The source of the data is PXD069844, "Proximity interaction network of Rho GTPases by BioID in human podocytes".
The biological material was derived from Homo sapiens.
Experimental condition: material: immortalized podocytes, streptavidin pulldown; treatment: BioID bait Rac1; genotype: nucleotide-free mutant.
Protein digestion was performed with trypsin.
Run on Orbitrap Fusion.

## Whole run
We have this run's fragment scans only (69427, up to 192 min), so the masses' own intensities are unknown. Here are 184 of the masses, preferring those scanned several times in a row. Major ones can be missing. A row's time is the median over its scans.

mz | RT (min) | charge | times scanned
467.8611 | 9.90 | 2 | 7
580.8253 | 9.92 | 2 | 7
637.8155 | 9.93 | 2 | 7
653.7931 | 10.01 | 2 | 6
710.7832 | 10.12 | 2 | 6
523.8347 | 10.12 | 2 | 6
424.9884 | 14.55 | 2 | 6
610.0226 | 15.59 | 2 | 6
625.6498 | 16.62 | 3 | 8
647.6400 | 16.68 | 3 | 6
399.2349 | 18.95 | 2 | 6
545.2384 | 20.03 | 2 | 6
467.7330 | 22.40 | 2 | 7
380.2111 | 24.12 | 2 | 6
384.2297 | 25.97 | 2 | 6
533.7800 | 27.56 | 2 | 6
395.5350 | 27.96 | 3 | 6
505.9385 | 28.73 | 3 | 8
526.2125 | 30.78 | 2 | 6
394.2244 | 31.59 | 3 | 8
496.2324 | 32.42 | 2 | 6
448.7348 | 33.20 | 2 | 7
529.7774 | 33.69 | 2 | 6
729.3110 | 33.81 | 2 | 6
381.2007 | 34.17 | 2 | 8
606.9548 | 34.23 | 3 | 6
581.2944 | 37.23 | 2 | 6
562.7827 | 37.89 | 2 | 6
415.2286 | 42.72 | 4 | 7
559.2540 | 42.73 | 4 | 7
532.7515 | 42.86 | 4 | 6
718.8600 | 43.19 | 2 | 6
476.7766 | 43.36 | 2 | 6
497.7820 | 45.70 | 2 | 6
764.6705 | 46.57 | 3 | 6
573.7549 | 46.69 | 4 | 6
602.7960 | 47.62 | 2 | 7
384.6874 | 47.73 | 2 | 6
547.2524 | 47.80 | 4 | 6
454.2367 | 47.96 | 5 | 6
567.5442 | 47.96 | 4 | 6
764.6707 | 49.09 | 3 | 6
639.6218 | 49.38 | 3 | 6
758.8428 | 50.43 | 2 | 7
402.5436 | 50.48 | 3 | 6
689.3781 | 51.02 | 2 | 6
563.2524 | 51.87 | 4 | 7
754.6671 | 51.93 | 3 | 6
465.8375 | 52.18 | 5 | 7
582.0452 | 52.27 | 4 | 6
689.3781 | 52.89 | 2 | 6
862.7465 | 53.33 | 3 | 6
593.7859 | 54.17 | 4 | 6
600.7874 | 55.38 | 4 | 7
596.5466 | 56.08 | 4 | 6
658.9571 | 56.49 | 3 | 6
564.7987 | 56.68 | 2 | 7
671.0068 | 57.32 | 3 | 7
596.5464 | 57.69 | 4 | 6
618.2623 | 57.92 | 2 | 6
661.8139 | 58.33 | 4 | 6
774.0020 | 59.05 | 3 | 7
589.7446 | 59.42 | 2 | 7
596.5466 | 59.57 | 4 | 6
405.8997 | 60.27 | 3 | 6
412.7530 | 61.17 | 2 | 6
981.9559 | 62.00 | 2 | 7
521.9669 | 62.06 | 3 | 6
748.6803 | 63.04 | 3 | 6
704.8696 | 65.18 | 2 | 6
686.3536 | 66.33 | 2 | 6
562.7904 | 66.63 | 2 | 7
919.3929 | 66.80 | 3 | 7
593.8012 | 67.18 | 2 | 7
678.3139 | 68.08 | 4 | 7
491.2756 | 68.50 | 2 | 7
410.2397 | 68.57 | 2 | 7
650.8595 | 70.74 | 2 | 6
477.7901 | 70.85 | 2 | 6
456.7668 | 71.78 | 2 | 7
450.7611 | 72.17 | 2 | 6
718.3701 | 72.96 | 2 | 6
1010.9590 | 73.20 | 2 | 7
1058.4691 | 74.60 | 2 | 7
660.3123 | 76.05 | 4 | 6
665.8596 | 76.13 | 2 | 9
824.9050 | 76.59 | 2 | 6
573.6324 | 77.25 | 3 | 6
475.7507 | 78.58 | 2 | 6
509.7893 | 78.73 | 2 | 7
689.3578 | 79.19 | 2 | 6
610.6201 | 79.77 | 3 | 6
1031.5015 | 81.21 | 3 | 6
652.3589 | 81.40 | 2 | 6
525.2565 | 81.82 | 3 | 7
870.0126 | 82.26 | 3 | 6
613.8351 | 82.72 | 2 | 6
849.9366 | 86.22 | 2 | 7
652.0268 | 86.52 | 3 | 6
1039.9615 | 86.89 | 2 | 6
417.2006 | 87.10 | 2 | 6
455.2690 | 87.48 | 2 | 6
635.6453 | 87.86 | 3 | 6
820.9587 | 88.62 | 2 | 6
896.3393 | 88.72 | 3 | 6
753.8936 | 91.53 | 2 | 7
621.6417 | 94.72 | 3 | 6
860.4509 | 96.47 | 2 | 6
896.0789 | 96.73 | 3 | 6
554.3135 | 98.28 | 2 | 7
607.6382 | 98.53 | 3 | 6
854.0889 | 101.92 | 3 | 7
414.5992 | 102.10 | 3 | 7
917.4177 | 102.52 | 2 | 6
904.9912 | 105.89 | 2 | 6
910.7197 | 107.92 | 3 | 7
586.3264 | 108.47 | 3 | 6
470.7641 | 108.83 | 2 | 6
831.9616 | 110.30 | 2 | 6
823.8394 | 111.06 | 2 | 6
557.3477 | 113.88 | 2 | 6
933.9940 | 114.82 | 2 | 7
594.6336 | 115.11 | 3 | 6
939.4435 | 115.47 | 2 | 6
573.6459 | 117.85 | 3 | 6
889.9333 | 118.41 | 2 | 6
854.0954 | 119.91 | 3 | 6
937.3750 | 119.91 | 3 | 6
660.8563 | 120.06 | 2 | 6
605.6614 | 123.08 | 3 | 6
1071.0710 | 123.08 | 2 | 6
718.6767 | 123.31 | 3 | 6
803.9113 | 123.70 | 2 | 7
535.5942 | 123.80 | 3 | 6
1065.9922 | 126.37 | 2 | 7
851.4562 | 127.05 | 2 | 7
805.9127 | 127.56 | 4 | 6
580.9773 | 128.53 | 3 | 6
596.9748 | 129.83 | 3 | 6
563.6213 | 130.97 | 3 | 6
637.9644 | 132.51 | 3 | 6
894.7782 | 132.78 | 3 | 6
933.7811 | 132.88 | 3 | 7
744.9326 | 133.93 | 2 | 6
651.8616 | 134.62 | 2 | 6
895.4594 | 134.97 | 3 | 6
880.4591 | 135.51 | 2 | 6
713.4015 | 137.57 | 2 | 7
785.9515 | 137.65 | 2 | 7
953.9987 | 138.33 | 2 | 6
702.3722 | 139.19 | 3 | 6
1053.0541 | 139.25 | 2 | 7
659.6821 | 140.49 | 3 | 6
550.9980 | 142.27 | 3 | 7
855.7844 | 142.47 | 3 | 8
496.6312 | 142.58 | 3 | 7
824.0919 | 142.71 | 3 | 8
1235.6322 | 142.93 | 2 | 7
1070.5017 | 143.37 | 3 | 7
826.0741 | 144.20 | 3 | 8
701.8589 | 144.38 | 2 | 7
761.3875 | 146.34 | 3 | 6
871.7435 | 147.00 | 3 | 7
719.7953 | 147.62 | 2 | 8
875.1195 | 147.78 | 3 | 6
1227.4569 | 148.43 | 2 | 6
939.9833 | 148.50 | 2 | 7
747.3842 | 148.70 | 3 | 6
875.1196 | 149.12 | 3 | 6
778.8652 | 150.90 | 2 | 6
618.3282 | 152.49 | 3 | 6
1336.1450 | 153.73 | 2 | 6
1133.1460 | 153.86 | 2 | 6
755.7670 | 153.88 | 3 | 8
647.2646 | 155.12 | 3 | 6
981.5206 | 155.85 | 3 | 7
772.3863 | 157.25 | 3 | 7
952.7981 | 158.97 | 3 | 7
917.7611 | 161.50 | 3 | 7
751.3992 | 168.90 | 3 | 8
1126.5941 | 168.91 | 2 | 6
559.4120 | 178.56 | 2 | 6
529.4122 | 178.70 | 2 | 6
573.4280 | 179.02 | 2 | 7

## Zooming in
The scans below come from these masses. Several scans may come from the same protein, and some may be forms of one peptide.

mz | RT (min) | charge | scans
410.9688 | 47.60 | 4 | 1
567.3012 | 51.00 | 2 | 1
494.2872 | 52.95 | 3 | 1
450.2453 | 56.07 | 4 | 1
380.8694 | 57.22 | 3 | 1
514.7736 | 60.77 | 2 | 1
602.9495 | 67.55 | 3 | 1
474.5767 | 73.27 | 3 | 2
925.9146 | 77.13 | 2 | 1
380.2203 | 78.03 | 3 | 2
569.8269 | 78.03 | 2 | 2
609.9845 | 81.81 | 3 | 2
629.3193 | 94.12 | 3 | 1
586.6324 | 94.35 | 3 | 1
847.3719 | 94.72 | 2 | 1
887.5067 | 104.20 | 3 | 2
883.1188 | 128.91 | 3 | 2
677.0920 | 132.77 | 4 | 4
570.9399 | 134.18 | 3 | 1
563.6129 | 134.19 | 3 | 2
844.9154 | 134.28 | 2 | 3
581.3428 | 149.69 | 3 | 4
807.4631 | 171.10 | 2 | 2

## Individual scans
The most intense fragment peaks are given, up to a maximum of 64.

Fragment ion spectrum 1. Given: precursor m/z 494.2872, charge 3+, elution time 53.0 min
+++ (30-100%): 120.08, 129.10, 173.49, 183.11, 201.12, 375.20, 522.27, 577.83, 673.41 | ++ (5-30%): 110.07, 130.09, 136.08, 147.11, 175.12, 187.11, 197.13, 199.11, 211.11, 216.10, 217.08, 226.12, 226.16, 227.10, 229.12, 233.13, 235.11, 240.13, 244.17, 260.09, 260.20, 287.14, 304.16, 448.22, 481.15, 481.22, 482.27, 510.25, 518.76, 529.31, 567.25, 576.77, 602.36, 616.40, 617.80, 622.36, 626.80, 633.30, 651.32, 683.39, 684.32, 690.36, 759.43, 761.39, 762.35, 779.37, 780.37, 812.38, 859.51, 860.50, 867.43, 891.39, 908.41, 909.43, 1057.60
Peak identities: {"175.12": "y1", "602.36": "y5", "673.41": "y6", "859.51": "y7", "1057.60": "y9", "529.31": "y9²⁺", "577.83": "y10²⁺", "226.16": "b2", "622.36": "b6"}
Putative peptide: KPTPPTK[Carboxymethyl]ASNLLR (favoured, 75%)

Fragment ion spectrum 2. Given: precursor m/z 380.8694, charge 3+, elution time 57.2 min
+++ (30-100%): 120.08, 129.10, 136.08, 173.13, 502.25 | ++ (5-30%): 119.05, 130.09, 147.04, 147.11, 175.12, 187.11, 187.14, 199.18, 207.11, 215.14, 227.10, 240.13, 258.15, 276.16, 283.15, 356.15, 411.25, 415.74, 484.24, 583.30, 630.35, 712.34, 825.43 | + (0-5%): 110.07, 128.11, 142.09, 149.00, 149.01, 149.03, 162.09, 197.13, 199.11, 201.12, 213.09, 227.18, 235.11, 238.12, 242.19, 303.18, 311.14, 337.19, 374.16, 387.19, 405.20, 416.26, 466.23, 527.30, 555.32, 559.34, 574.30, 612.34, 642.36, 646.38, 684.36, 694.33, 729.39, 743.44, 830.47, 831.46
Peak identities: {"147.11": "y1", "276.16": "y2", "405.20": "y3", "502.25": "y4", "630.35": "y5", "743.44": "y6", "830.47": "y7", "415.74": "y7²⁺", "311.14": "b2", "129.10": "y1-H2O", "130.09": "y1-NH3", "258.15": "y2-H2O", "387.19": "y3-H2O", "484.24": "y4-H2O", "612.34": "y5-H2O", "283.15": "a2", "199.11": "PE-CO internal", "207.11": "FS-CO internal", "227.10": "PE internal", "235.11": "FS internal", "242.19": "LK internal", "356.15": "PEE internal", "120.08": "imm F", "136.08": "imm Y"}
Putative peptide: YFSLKPEEK (secure, 99%)
Likely also present: VTLLEGDHVR (3+, m/z 380.21): y1 175.12, b2 201.12, y3 411.25, y5 583.30, y6 712.34, y7 825.43

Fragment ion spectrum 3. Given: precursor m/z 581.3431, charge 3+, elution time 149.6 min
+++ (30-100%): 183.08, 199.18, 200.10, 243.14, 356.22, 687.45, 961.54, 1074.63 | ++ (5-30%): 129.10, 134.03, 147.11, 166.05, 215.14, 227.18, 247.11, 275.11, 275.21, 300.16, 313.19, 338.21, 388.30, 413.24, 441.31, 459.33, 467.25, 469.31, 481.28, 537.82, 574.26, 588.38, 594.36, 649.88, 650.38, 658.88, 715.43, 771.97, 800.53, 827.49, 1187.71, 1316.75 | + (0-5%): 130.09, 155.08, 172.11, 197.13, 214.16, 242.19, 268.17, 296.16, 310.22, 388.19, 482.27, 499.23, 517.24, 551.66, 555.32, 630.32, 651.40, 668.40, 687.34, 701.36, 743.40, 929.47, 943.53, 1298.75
Peak identities: {"147.11": "y1", "275.21": "y2", "388.30": "y3", "459.33": "y4", "588.38": "y5", "687.45": "y6", "800.53": "y7", "961.54": "y8", "481.28": "y8²⁺", "1074.63": "y9", "537.82": "y9²⁺", "1187.71": "y10", "594.36": "y10²⁺", "1316.75": "y11", "658.88": "y11²⁺", "715.43": "y12²⁺", "771.97": "y13²⁺", "200.10": "b2", "313.19": "b3", "555.32": "b5", "668.40": "b6", "129.10": "y1-H2O", "130.09": "y1-NH3", "943.53": "y8-H2O", "1298.75": "y11-H2O", "649.88": "y11-H2O²⁺", "827.49": "y14-NH3²⁺", "183.08": "b2-NH3", "296.16": "b3-NH3", "172.11": "a2", "199.18": "II-CO internal", "215.14": "IE-CO internal", "227.18": "II internal", "242.19": "LK internal", "243.14": "IE internal", "247.11": "LC[Carboxymethyl]-CO internal", "275.11": "LC[Carboxymethyl] internal", "300.16": "VEA internal", "338.21": "IIE-H2O internal", "356.22": "IIE internal", "388.19": "LLC[Carboxymethyl] internal", "413.24": "IVEA internal", "469.31": "IIEL internal", "517.24": "ELLC[Carboxymethyl] internal", "650.38": "y11-H2O²⁺ M+1"}
Putative peptide: AQIIELLC[Carboxymethyl]IVEALKK (secure, 99%)

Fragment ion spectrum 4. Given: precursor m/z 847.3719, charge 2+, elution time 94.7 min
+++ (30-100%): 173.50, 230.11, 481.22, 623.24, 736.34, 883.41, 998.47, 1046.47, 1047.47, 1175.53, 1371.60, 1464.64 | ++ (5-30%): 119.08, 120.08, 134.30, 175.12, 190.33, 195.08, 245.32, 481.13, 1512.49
Peak identities: {"175.12": "y1", "623.24": "y5", "736.34": "y6", "883.41": "y7", "1046.47": "y8", "1464.64": "y12", "230.11": "b2", "120.08": "imm F", "1047.47": "y8 M+1"}
Putative peptide: TQTSTEYFLEAC[Carboxymethyl]SR (probable, 90%)

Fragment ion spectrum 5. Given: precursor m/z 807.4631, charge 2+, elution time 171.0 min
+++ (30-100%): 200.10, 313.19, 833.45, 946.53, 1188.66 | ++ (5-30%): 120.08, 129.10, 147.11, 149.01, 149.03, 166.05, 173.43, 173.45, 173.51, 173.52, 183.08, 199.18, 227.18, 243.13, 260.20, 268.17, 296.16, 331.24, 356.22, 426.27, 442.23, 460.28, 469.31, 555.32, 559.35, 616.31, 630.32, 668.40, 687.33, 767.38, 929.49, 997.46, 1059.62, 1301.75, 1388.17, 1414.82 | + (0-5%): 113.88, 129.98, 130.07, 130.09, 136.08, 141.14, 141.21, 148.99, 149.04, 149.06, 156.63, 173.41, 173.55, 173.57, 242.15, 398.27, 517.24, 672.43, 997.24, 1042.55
Compared with scan 3, this peptide measures about 128.10 Da lighter. Shared peaks include that scan's b2, b3, b5, b6 and y1. Shifted by that mass: scan 3's y3 to 260.20 (y2 here), y4 to 331.24 (y3 here), y5 to 460.28 (y4 here), y6 to 559.35 (y5 here), y7 to 672.43 (y6 here).
Peak identities: {"147.11": "y1", "260.20": "y2", "331.24": "y3", "460.28": "y4", "559.35": "y5", "672.43": "y6", "833.45": "y7", "946.53": "y8", "1059.62": "y9", "1188.66": "y10", "1301.75": "y11", "1414.82": "y12", "200.10": "b2", "313.19": "b3", "426.27": "b4", "555.32": "b5", "668.40": "b6", "129.10": "y1-H2O", "130.09": "y1-NH3", "183.08": "b2-NH3", "296.16": "b3-NH3", "199.18": "II-CO internal", "227.18": "II internal", "242.15": "QI internal", "243.13": "IE internal", "356.22": "IIE internal", "469.31": "IIEL internal"}
Putative peptide: AQIIELLC[Carboxymethyl]IVEALK (secure, 99%)

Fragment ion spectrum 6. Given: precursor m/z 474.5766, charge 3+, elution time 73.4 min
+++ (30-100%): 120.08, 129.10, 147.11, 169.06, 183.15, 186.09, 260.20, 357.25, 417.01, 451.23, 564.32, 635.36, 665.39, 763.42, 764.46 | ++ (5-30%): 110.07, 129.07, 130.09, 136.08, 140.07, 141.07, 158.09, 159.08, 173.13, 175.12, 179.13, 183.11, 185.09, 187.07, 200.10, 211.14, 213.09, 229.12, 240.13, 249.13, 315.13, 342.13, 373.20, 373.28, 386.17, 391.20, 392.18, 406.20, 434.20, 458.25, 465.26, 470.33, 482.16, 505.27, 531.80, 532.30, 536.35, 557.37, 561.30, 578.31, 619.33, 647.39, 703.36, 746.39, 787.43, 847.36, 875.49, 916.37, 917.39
Peak identities: {"147.11": "y1", "260.20": "y2", "357.25": "y3", "179.13": "y3²⁺", "470.33": "y4", "557.37": "y5", "787.43": "y7", "458.25": "y8²⁺", "531.80": "y9²⁺", "129.10": "y1-H2O", "130.09": "y1-NH3", "213.09": "b2-H2O", "342.13": "b3-H2O", "847.36": "b7-H2O", "391.20": "FKD internal", "120.08": "imm F", "532.30": "y9²⁺ M+1"}
Putative peptide: ETEFKDDSLPIK (secure, 99%)

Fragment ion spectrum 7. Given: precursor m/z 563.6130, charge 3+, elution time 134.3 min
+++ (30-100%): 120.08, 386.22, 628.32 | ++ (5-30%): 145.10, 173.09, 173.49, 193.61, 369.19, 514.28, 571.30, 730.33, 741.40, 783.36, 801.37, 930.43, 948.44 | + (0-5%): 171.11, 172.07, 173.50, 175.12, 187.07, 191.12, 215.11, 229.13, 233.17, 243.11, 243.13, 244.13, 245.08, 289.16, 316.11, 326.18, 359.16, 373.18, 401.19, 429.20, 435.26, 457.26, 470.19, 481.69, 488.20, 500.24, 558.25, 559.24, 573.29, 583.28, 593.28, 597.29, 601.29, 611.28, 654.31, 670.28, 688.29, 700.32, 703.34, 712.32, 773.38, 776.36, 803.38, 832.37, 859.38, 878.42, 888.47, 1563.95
Peak identities: {"175.12": "y1", "289.16": "y3", "386.22": "y4", "193.61": "y4²⁺", "457.26": "y5", "229.13": "y5²⁺", "514.28": "y6", "571.30": "y7", "628.32": "y8", "741.40": "y9", "888.47": "y10", "173.09": "b2", "244.13": "b3", "359.16": "b4", "488.20": "b5", "601.29": "b6", "730.33": "b7", "801.37": "b8", "948.44": "b9", "215.11": "y2-NH3", "369.19": "y4-NH3", "470.19": "b5-H2O", "583.28": "b6-H2O", "712.32": "b7-H2O", "783.36": "b8-H2O", "930.43": "b9-H2O", "145.10": "a2", "573.29": "a6", "171.11": "LG internal", "172.07": "GGG internal", "187.07": "AD internal", "243.11": "GGGA internal", "243.13": "EL internal", "245.08": "DE internal", "316.11": "ADE internal", "429.20": "ADEL internal", "120.08": "imm F"}
Putative peptide: TAADELEAFLGGGAPGGR (secure, 99%)

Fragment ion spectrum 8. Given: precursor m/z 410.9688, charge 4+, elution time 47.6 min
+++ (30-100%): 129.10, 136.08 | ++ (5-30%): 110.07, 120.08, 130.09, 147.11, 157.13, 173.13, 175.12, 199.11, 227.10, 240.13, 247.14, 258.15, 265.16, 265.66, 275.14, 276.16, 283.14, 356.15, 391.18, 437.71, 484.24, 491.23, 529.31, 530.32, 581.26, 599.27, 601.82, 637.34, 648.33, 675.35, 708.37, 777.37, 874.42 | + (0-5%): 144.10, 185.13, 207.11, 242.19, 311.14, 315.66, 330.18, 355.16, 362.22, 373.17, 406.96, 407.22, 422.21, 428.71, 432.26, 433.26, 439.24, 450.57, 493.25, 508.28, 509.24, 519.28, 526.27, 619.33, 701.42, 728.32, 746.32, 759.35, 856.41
Peak identities: {"147.11": "y1", "276.16": "y2", "391.18": "y3", "519.28": "y4", "648.33": "y5", "777.37": "y6", "874.42": "y7", "437.71": "y7²⁺", "601.82": "y10²⁺", "675.35": "y11²⁺", "450.57": "y11³⁺", "439.24": "b3", "526.27": "b4", "129.10": "y1-H2O", "130.09": "y1-NH3", "258.15": "y2-H2O", "373.17": "y3-H2O", "315.66": "y5-H2O²⁺", "759.35": "y6-H2O", "856.41": "y7-H2O", "428.71": "y7-H2O²⁺", "493.25": "y8-NH3²⁺", "275.14": "b2-NH3", "422.21": "b3-NH3", "509.24": "b4-NH3", "199.11": "PE-CO internal", "227.10": "PE internal", "242.19": "LK internal", "283.14": "YF-CO internal", "311.14": "YF internal", "356.15": "PEE internal", "484.24": "KPEE internal", "599.27": "PEEKD internal", "120.08": "imm F", "136.08": "imm Y"}
Putative peptide: KYFSLKPEEKDEK (secure, 99%)

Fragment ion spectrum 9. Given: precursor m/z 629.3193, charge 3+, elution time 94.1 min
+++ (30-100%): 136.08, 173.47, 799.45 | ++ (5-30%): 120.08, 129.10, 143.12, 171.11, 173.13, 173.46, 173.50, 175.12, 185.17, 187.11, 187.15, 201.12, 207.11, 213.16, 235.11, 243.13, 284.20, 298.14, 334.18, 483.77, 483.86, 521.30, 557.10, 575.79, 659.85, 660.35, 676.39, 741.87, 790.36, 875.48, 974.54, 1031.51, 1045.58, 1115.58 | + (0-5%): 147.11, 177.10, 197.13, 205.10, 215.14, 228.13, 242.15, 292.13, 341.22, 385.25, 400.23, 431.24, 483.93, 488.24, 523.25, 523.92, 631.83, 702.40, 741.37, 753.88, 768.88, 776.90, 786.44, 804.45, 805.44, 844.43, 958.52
Peak identities: {"175.12": "y1", "431.24": "y3", "702.40": "y6", "799.45": "y7", "400.23": "y7²⁺", "659.85": "y11²⁺", "741.37": "y12²⁺", "776.90": "y13²⁺", "171.11": "b2", "334.18": "b3", "143.12": "a2", "292.13": "AYG internal", "120.08": "imm F", "136.08": "imm Y", "660.35": "y11²⁺ M+1", "741.87": "y12²⁺ M+1"}
Putative peptide: GIYAYGFEK[Carboxymethyl]PSAIQQR (favoured, 70%)

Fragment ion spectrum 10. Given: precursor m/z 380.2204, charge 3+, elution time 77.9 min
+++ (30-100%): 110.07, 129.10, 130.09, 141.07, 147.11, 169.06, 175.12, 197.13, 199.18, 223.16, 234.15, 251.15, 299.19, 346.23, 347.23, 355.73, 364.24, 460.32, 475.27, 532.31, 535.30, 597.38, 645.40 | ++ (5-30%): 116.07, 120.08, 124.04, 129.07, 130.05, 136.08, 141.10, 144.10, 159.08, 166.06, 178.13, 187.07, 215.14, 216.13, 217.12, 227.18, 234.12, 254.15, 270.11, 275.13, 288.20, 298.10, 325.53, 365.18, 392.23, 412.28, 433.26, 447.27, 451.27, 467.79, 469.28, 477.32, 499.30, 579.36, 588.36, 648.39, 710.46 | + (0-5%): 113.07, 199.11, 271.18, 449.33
Peak identities: {"147.11": "y1", "234.15": "y2", "347.23": "y3", "460.32": "y4", "597.38": "y5", "299.19": "y5²⁺", "710.46": "y6", "355.73": "y6²⁺", "412.28": "y7²⁺", "187.07": "b2", "129.10": "y1-H2O", "130.09": "y1-NH3", "216.13": "y2-H2O", "217.12": "y2-NH3", "579.36": "y5-H2O", "467.79": "y8-H2O²⁺", "169.06": "b2-H2O", "298.10": "b3-H2O", "159.08": "a2", "199.18": "II-CO internal", "223.16": "IH-CO internal", "227.18": "II internal", "251.15": "IH internal", "364.24": "IIH internal", "451.27": "HLIS internal", "477.32": "IIHL internal", "110.07": "imm H"}
Putative peptide: EGEIIHLISK (secure, 99%)

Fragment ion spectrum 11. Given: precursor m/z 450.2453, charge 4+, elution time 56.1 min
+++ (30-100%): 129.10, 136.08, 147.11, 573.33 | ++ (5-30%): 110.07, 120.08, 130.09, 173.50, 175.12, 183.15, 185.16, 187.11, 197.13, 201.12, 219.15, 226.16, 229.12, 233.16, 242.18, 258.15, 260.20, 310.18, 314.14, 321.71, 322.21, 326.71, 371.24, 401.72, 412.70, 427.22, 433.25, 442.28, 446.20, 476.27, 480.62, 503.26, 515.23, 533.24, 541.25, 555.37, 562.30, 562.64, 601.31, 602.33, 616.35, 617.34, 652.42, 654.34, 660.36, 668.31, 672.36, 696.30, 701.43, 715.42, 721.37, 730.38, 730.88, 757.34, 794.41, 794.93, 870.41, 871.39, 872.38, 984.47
Peak identities: {"147.11": "y1", "260.20": "y2", "476.27": "y4", "573.33": "y5", "701.43": "y6", "730.38": "y13²⁺", "794.41": "y14²⁺", "562.30": "y15³⁺", "870.41": "b8", "984.47": "b9", "129.10": "y1-H2O", "130.09": "y1-NH3", "721.37": "y13-H2O²⁺", "322.21": "b3-NH3", "183.15": "a2", "314.14": "PSE internal", "427.22": "PSEL internal", "562.64": "y15³⁺ M+1", "730.88": "y13²⁺ M+1"}
Putative peptide: LPKEEDSANLKPSELK (secure, 99%)

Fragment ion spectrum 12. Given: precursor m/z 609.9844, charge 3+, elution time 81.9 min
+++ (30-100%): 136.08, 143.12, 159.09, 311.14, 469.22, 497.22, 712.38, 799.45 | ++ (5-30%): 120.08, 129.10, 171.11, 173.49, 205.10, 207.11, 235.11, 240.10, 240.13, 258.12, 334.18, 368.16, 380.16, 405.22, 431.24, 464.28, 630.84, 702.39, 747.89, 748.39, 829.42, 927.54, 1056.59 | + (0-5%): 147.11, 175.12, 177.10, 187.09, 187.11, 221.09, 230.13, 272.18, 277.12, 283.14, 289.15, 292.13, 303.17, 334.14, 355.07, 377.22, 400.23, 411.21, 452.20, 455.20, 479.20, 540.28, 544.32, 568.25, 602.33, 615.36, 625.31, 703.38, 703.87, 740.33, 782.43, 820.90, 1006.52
Peak identities: {"175.12": "y1", "431.24": "y3", "544.32": "y4", "615.36": "y5", "702.39": "y6", "799.45": "y7", "400.23": "y7²⁺", "927.54": "y8", "464.28": "y8²⁺", "1056.59": "y9", "602.33": "y10²⁺", "630.84": "y11²⁺", "712.38": "y12²⁺", "747.89": "y13²⁺", "829.42": "y14²⁺", "171.11": "b2", "334.18": "b3", "405.22": "b4", "625.31": "b6", "703.87": "y12-NH3²⁺", "143.12": "a2", "377.22": "a4", "177.10": "GF-CO internal", "205.10": "GF internal", "207.11": "YA-CO internal", "221.09": "YG internal", "235.11": "YA internal", "277.12": "FE internal", "292.13": "AYG internal", "334.14": "GFE internal", "368.16": "YGF internal", "455.20": "YAYG internal", "120.08": "imm F", "136.08": "imm Y", "748.39": "y13²⁺ M+1"}
Putative peptide: GIYAYGFEKPSAIQQR (secure, 99%)

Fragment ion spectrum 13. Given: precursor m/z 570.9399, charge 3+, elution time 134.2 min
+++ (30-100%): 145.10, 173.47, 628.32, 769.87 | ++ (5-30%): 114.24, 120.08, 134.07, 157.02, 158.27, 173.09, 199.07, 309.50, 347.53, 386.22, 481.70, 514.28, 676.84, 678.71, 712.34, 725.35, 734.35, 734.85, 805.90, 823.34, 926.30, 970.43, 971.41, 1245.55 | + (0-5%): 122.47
Peak identities: {"386.22": "y4", "514.28": "y6", "628.32": "y8", "676.84": "y14²⁺", "734.35": "y15²⁺", "769.87": "y16²⁺", "173.09": "b2", "823.34": "b8", "970.43": "b9", "725.35": "y15-H2O²⁺", "145.10": "a2", "120.08": "imm F", "734.85": "y15²⁺ M+1"}
Putative peptide: TAADELEAFLGGGAPGGR with a sodium ion in place of a proton (+21.982 Da); the site is not settled (uncertain, 40%)

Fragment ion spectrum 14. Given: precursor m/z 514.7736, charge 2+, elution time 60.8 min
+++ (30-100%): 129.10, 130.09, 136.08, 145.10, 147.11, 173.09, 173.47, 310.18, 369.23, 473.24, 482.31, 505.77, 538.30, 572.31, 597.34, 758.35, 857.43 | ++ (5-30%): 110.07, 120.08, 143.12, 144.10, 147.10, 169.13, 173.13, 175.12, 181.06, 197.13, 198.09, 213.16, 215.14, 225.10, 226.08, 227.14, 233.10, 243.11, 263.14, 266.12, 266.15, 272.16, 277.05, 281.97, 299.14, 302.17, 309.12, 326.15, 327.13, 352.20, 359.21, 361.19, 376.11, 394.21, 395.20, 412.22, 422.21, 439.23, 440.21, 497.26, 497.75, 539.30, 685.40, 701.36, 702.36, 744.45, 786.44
Peak identities: {"147.11": "y1", "310.18": "y2", "473.24": "y3", "572.31": "y4", "685.40": "y5", "786.44": "y6", "243.11": "b2", "129.10": "y1-H2O", "130.09": "y1-NH3", "225.10": "b2-H2O", "226.08": "b2-NH3", "326.15": "b3-H2O", "327.13": "b3-NH3", "439.23": "b4-H2O", "440.21": "b4-NH3", "538.30": "b5-H2O", "701.36": "b6-H2O", "702.36": "b6-NH3", "505.77": "parent-H2O²⁺", "136.08": "imm Y"}
Putative peptide: QNTLVYYK (secure, 99%)
Likely also present: TAVC[Carboxymethyl]DIPPR (2+, m/z 515.25): b2 173.09, y1 175.12, b3 272.16, y3 369.23, y4 482.31, y5 597.34, y6 758.35, y7 857.43

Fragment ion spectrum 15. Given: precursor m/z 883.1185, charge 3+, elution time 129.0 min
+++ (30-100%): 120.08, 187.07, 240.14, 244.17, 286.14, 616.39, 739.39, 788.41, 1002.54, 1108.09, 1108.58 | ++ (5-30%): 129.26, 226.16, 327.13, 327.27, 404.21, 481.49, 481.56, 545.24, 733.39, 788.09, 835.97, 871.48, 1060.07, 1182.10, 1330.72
Peak identities: {"244.17": "y2", "616.39": "y5", "1330.72": "y11", "835.97": "y14²⁺", "871.48": "y15²⁺", "1108.09": "y19²⁺", "187.07": "b2", "286.14": "b3", "226.16": "y2-H2O", "327.13": "PDN internal", "545.24": "PDNFA internal", "120.08": "imm F"}
Putative peptide: EGVFPDNFAVQINELDKDFPKPK (probable, 90%)

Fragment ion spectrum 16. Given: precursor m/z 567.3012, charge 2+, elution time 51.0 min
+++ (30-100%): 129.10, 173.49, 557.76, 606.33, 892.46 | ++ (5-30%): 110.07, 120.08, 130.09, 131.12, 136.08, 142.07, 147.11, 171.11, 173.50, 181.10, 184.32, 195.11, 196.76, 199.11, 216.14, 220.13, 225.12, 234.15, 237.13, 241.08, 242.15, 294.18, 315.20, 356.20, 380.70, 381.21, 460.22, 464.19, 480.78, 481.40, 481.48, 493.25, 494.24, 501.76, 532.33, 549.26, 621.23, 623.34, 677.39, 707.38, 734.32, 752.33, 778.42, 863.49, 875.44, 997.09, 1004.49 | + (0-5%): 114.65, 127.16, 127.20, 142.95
Peak identities: {"147.11": "y1", "294.18": "y2", "606.33": "y5", "707.38": "y6", "778.42": "y7", "892.46": "y8", "242.15": "b2", "356.20": "b3", "129.10": "y1-H2O", "130.09": "y1-NH3", "380.70": "y7-H2O²⁺", "875.44": "y8-NH3", "501.76": "y9-H2O²⁺", "225.12": "b2-NH3", "120.08": "imm F"}
Putative peptide: LQNATPTNFK (secure, 99%)

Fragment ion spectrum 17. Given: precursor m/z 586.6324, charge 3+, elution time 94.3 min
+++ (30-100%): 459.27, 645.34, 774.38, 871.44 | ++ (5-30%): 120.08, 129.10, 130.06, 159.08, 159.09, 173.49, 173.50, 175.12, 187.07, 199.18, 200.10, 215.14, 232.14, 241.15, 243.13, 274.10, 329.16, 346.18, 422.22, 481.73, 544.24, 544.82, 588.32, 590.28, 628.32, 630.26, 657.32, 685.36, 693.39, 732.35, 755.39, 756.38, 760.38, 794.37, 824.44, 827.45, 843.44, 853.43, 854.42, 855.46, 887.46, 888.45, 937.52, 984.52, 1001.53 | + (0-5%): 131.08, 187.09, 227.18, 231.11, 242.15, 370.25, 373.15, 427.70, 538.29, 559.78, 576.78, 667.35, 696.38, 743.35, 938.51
Peak identities: {"175.12": "y1", "232.14": "y2", "346.18": "y3", "459.27": "y4", "588.32": "y5", "645.34": "y6", "774.38": "y7", "887.46": "y8", "370.25": "b3", "685.36": "b6", "871.44": "b7", "984.52": "b8", "329.16": "y3-NH3", "667.35": "b6-H2O", "853.43": "b7-H2O", "854.42": "b7-NH3", "427.70": "b7-NH3²⁺", "843.44": "a7", "159.08": "EG-CO internal", "187.07": "EG internal", "215.14": "LE-CO internal", "242.15": "LQ internal", "243.13": "LE internal", "373.15": "EGW internal", "159.09": "imm W"}
Putative peptide: KLQEEGWLEGELNGR (secure, 99%)

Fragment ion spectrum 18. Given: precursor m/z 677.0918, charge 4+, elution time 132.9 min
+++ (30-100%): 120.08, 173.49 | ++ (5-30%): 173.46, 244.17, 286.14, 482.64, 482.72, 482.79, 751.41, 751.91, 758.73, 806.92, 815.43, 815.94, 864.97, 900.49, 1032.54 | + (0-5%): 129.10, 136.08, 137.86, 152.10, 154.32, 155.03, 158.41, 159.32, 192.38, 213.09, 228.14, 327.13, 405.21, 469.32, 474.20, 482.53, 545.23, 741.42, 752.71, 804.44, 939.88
Peak identities: {"244.17": "y2", "469.32": "y4", "1032.54": "y8", "751.41": "y12²⁺", "815.43": "y13²⁺", "864.97": "y14²⁺", "900.49": "y15²⁺", "286.14": "b3", "129.10": "y1-H2O", "806.92": "y13-NH3²⁺", "327.13": "PDN internal", "474.20": "FPDN internal", "120.08": "imm F", "751.91": "y12²⁺ M+1", "815.94": "y13²⁺ M+1"}
Putative peptide: EGVFPDNFAVQINELDK[Carboxymethyl]DFPKPK (outside chance, 35%)

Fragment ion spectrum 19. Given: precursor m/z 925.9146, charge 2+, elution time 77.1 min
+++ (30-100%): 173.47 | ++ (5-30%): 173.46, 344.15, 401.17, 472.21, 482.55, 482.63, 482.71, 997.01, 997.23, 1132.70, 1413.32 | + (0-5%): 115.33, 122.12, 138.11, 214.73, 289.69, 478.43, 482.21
Peak identities: {"344.15": "b3", "401.17": "b4", "472.21": "b5"}
Putative peptide: [Formyl]-SLDGASVNENHEIYM[Oxidation]K (outside chance, 35%)

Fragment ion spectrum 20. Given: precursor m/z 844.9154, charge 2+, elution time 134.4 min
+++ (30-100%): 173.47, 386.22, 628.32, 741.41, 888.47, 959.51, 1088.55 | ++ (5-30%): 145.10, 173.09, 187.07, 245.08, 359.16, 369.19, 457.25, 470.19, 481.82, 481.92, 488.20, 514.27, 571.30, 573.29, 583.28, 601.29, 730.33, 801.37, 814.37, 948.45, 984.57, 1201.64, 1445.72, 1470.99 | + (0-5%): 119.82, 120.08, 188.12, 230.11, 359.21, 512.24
The same neutral mass as scan 7, in a different charge state and at about the same time. The peaks in common include scan 7's b9, y4, y5, y6, y7, y8, y9 and y10.
Peak identities: {"386.22": "y4", "457.25": "y5", "514.27": "y6", "571.30": "y7", "628.32": "y8", "741.41": "y9", "888.47": "y10", "959.51": "y11", "1088.55": "y12", "1201.64": "y13", "1445.72": "y15", "173.09": "b2", "359.16": "b4", "488.20": "b5", "601.29": "b6", "730.33": "b7", "801.37": "b8", "948.45": "b9", "369.19": "y4-NH3", "470.19": "b5-H2O", "583.28": "b6-H2O", "145.10": "a2", "573.29": "a6", "187.07": "AD internal", "245.08": "DE internal", "120.08": "imm F"}
Putative peptide: TAADELEAFLGGGAPGGR (secure, 99%)

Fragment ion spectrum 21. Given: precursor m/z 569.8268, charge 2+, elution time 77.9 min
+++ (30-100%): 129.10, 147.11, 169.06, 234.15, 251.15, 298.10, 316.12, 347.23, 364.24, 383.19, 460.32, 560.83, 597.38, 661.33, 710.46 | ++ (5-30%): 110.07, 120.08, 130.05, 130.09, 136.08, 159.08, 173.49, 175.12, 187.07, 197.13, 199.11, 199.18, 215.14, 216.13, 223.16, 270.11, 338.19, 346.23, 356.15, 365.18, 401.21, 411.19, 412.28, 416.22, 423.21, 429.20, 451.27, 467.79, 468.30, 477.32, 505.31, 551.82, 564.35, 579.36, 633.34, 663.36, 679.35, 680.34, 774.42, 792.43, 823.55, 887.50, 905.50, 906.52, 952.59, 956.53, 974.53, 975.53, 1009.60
The same neutral mass as scan 10, in a different charge state and at about the same time. The peaks in common include that scan's b2, y1, y2, y3, y4, y5, y6 and y7²⁺.
Peak identities: {"147.11": "y1", "234.15": "y2", "347.23": "y3", "460.32": "y4", "597.38": "y5", "710.46": "y6", "823.55": "y7", "412.28": "y7²⁺", "952.59": "y8", "1009.60": "y9", "505.31": "y9²⁺", "187.07": "b2", "316.12": "b3", "429.20": "b4", "679.35": "b6", "792.43": "b7", "905.50": "b8", "129.10": "y1-H2O", "130.09": "y1-NH3", "216.13": "y2-H2O", "579.36": "y5-H2O", "467.79": "y8-H2O²⁺", "169.06": "b2-H2O", "298.10": "b3-H2O", "411.19": "b4-H2O", "661.33": "b6-H2O", "774.42": "b7-H2O", "887.50": "b8-H2O", "974.53": "b9-H2O", "159.08": "a2", "401.21": "a4", "560.83": "parent-H2O²⁺", "223.16": "IH-CO internal", "251.15": "IH internal", "364.24": "IIH internal", "451.27": "HLIS internal", "477.32": "IIHL internal", "110.07": "imm H", "468.30": "y8-H2O²⁺ M+1", "975.53": "b9-H2O M+1"}
Putative peptide: EGEIIHLISK (secure, 99%)

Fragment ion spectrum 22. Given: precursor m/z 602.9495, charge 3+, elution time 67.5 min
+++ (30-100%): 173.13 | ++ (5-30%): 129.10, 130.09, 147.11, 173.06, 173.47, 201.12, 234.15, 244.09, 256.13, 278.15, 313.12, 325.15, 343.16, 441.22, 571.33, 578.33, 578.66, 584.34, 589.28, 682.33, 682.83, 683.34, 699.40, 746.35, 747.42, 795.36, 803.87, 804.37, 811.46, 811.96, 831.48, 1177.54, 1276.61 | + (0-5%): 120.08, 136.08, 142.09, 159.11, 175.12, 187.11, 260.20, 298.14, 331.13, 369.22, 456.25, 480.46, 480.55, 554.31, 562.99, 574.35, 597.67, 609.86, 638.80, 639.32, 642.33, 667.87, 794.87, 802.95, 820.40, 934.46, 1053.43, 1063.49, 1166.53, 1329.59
Peak identities: {"147.11": "y1", "278.15": "y2", "441.22": "y3", "554.31": "y4", "683.34": "y5", "820.40": "y6", "934.46": "y7", "1063.49": "y8", "1177.54": "y9", "589.28": "y9²⁺", "1276.61": "y10", "638.80": "y10²⁺", "682.33": "y11²⁺", "746.35": "y13²⁺", "803.87": "y14²⁺", "201.12": "b2", "129.10": "y1-H2O", "130.09": "y1-NH3", "794.87": "y14-H2O²⁺", "795.36": "y14-NH3²⁺", "298.14": "b3-H2O", "173.13": "a2", "159.11": "SV-CO internal", "173.06": "DG internal", "187.11": "SV internal", "244.09": "NE internal", "325.15": "VNE-H2O internal", "331.13": "DGAS internal", "343.16": "VNE internal", "136.08": "imm Y", "682.83": "y11²⁺ M+1", "804.37": "y14²⁺ M+1"}
Putative peptide: SLDGASVNENHEIYMK (secure, 99%)

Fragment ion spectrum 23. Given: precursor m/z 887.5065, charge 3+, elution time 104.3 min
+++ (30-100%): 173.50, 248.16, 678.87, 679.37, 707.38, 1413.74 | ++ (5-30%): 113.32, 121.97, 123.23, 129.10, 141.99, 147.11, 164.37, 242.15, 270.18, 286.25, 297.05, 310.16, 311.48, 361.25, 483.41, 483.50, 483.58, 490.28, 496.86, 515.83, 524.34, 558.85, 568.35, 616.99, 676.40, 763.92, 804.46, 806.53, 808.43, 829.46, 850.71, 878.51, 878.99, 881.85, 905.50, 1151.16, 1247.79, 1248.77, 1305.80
Peak identities: {"147.11": "y1", "248.16": "y2", "361.25": "y3", "490.28": "y4", "676.40": "y6", "804.46": "y7", "905.50": "y8", "678.87": "y10²⁺", "1413.74": "y11", "707.38": "y11²⁺", "763.92": "y12²⁺", "242.15": "b4²⁺", "806.53": "b7", "524.34": "b9²⁺", "1247.79": "b11", "878.51": "b14²⁺", "129.10": "y1-H2O", "515.83": "b9-NH3²⁺", "558.85": "b10-H2O²⁺", "881.85": "parent-NH3³⁺", "679.37": "y10²⁺ M+1"}
Putative peptide: KPEKPLILQSLGPK[Biotin]TQSVEITK (probable, 85%)

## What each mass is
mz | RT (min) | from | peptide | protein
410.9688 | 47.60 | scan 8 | KYFSLKPEEKDEK | CD2AP
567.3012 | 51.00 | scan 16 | LQNATPTNFK | TEX10
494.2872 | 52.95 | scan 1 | KPTPPTK[Carboxymethyl]ASNLLR (uncertain) | CD2AP, if the peptide is right
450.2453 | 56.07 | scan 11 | LPKEEDSANLKPSELK | CD2AP
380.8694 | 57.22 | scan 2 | YFSLKPEEK | CD2AP
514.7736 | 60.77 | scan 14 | QNTLVYYK | PLEK2
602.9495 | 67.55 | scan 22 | SLDGASVNENHEIYMK | EPB41L3 (or a close relative)
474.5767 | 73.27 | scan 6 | ETEFKDDSLPIK | CD2AP
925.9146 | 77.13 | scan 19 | [Formyl]-SLDGASVNENHEIYM[Oxidation]K (only a guess) | EPB41L3 (or a close relative), if the peptide is right
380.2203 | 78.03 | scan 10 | EGEIIHLISK | CD2AP
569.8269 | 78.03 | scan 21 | EGEIIHLISK | CD2AP
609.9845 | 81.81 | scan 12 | GIYAYGFEKPSAIQQR | EIF4A1 (or a close relative)
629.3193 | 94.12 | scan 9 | GIYAYGFEK[Carboxymethyl]PSAIQQR (uncertain) | EIF4A1 (or a close relative), if the peptide is right
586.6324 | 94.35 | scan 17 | KLQEEGWLEGELNGR | CD2AP
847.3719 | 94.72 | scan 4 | TQTSTEYFLEAC[Carboxymethyl]SR | PLEK2
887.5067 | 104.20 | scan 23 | KPEKPLILQSLGPK[Biotin]TQSVEITK | CD2AP
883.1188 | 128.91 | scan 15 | EGVFPDNFAVQINELDKDFPKPK | CD2AP
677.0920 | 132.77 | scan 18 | EGVFPDNFAVQINELDK[Carboxymethyl]DFPKPK (only a guess) | CD2AP, if the peptide is right
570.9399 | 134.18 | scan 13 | TAADELEAFLGGGAPGGR with a sodium ion in place of a proton (+21.982 Da); the site is not settled (only a guess) | RABL6, if the peptide is right
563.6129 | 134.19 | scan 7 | TAADELEAFLGGGAPGGR | RABL6
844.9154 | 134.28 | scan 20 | TAADELEAFLGGGAPGGR | RABL6
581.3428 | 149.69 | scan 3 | AQIIELLC[Carboxymethyl]IVEALKK | CD2AP
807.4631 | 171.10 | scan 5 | AQIIELLC[Carboxymethyl]IVEALK | CD2AP

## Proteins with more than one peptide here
- Scans 2, 3, 5, 6, 8, 10, 11, 15, 17, 21 and 23: 10 peptides of CD2-associated protein (CD2AP, Q9Y5K6). These scans cover residues 31-45, 60-71, 240-261, 292-301, 317-339, 360-372, 521-536 and 588-602 of its 639 residues. Scans 1 and 18 may belong here too.
- Scans 4 and 14: 2 peptides of Pleckstrin-2 (PLEK2, Q9NYT0). These scans cover residues 30-37 and 76-89 of its 353 residues.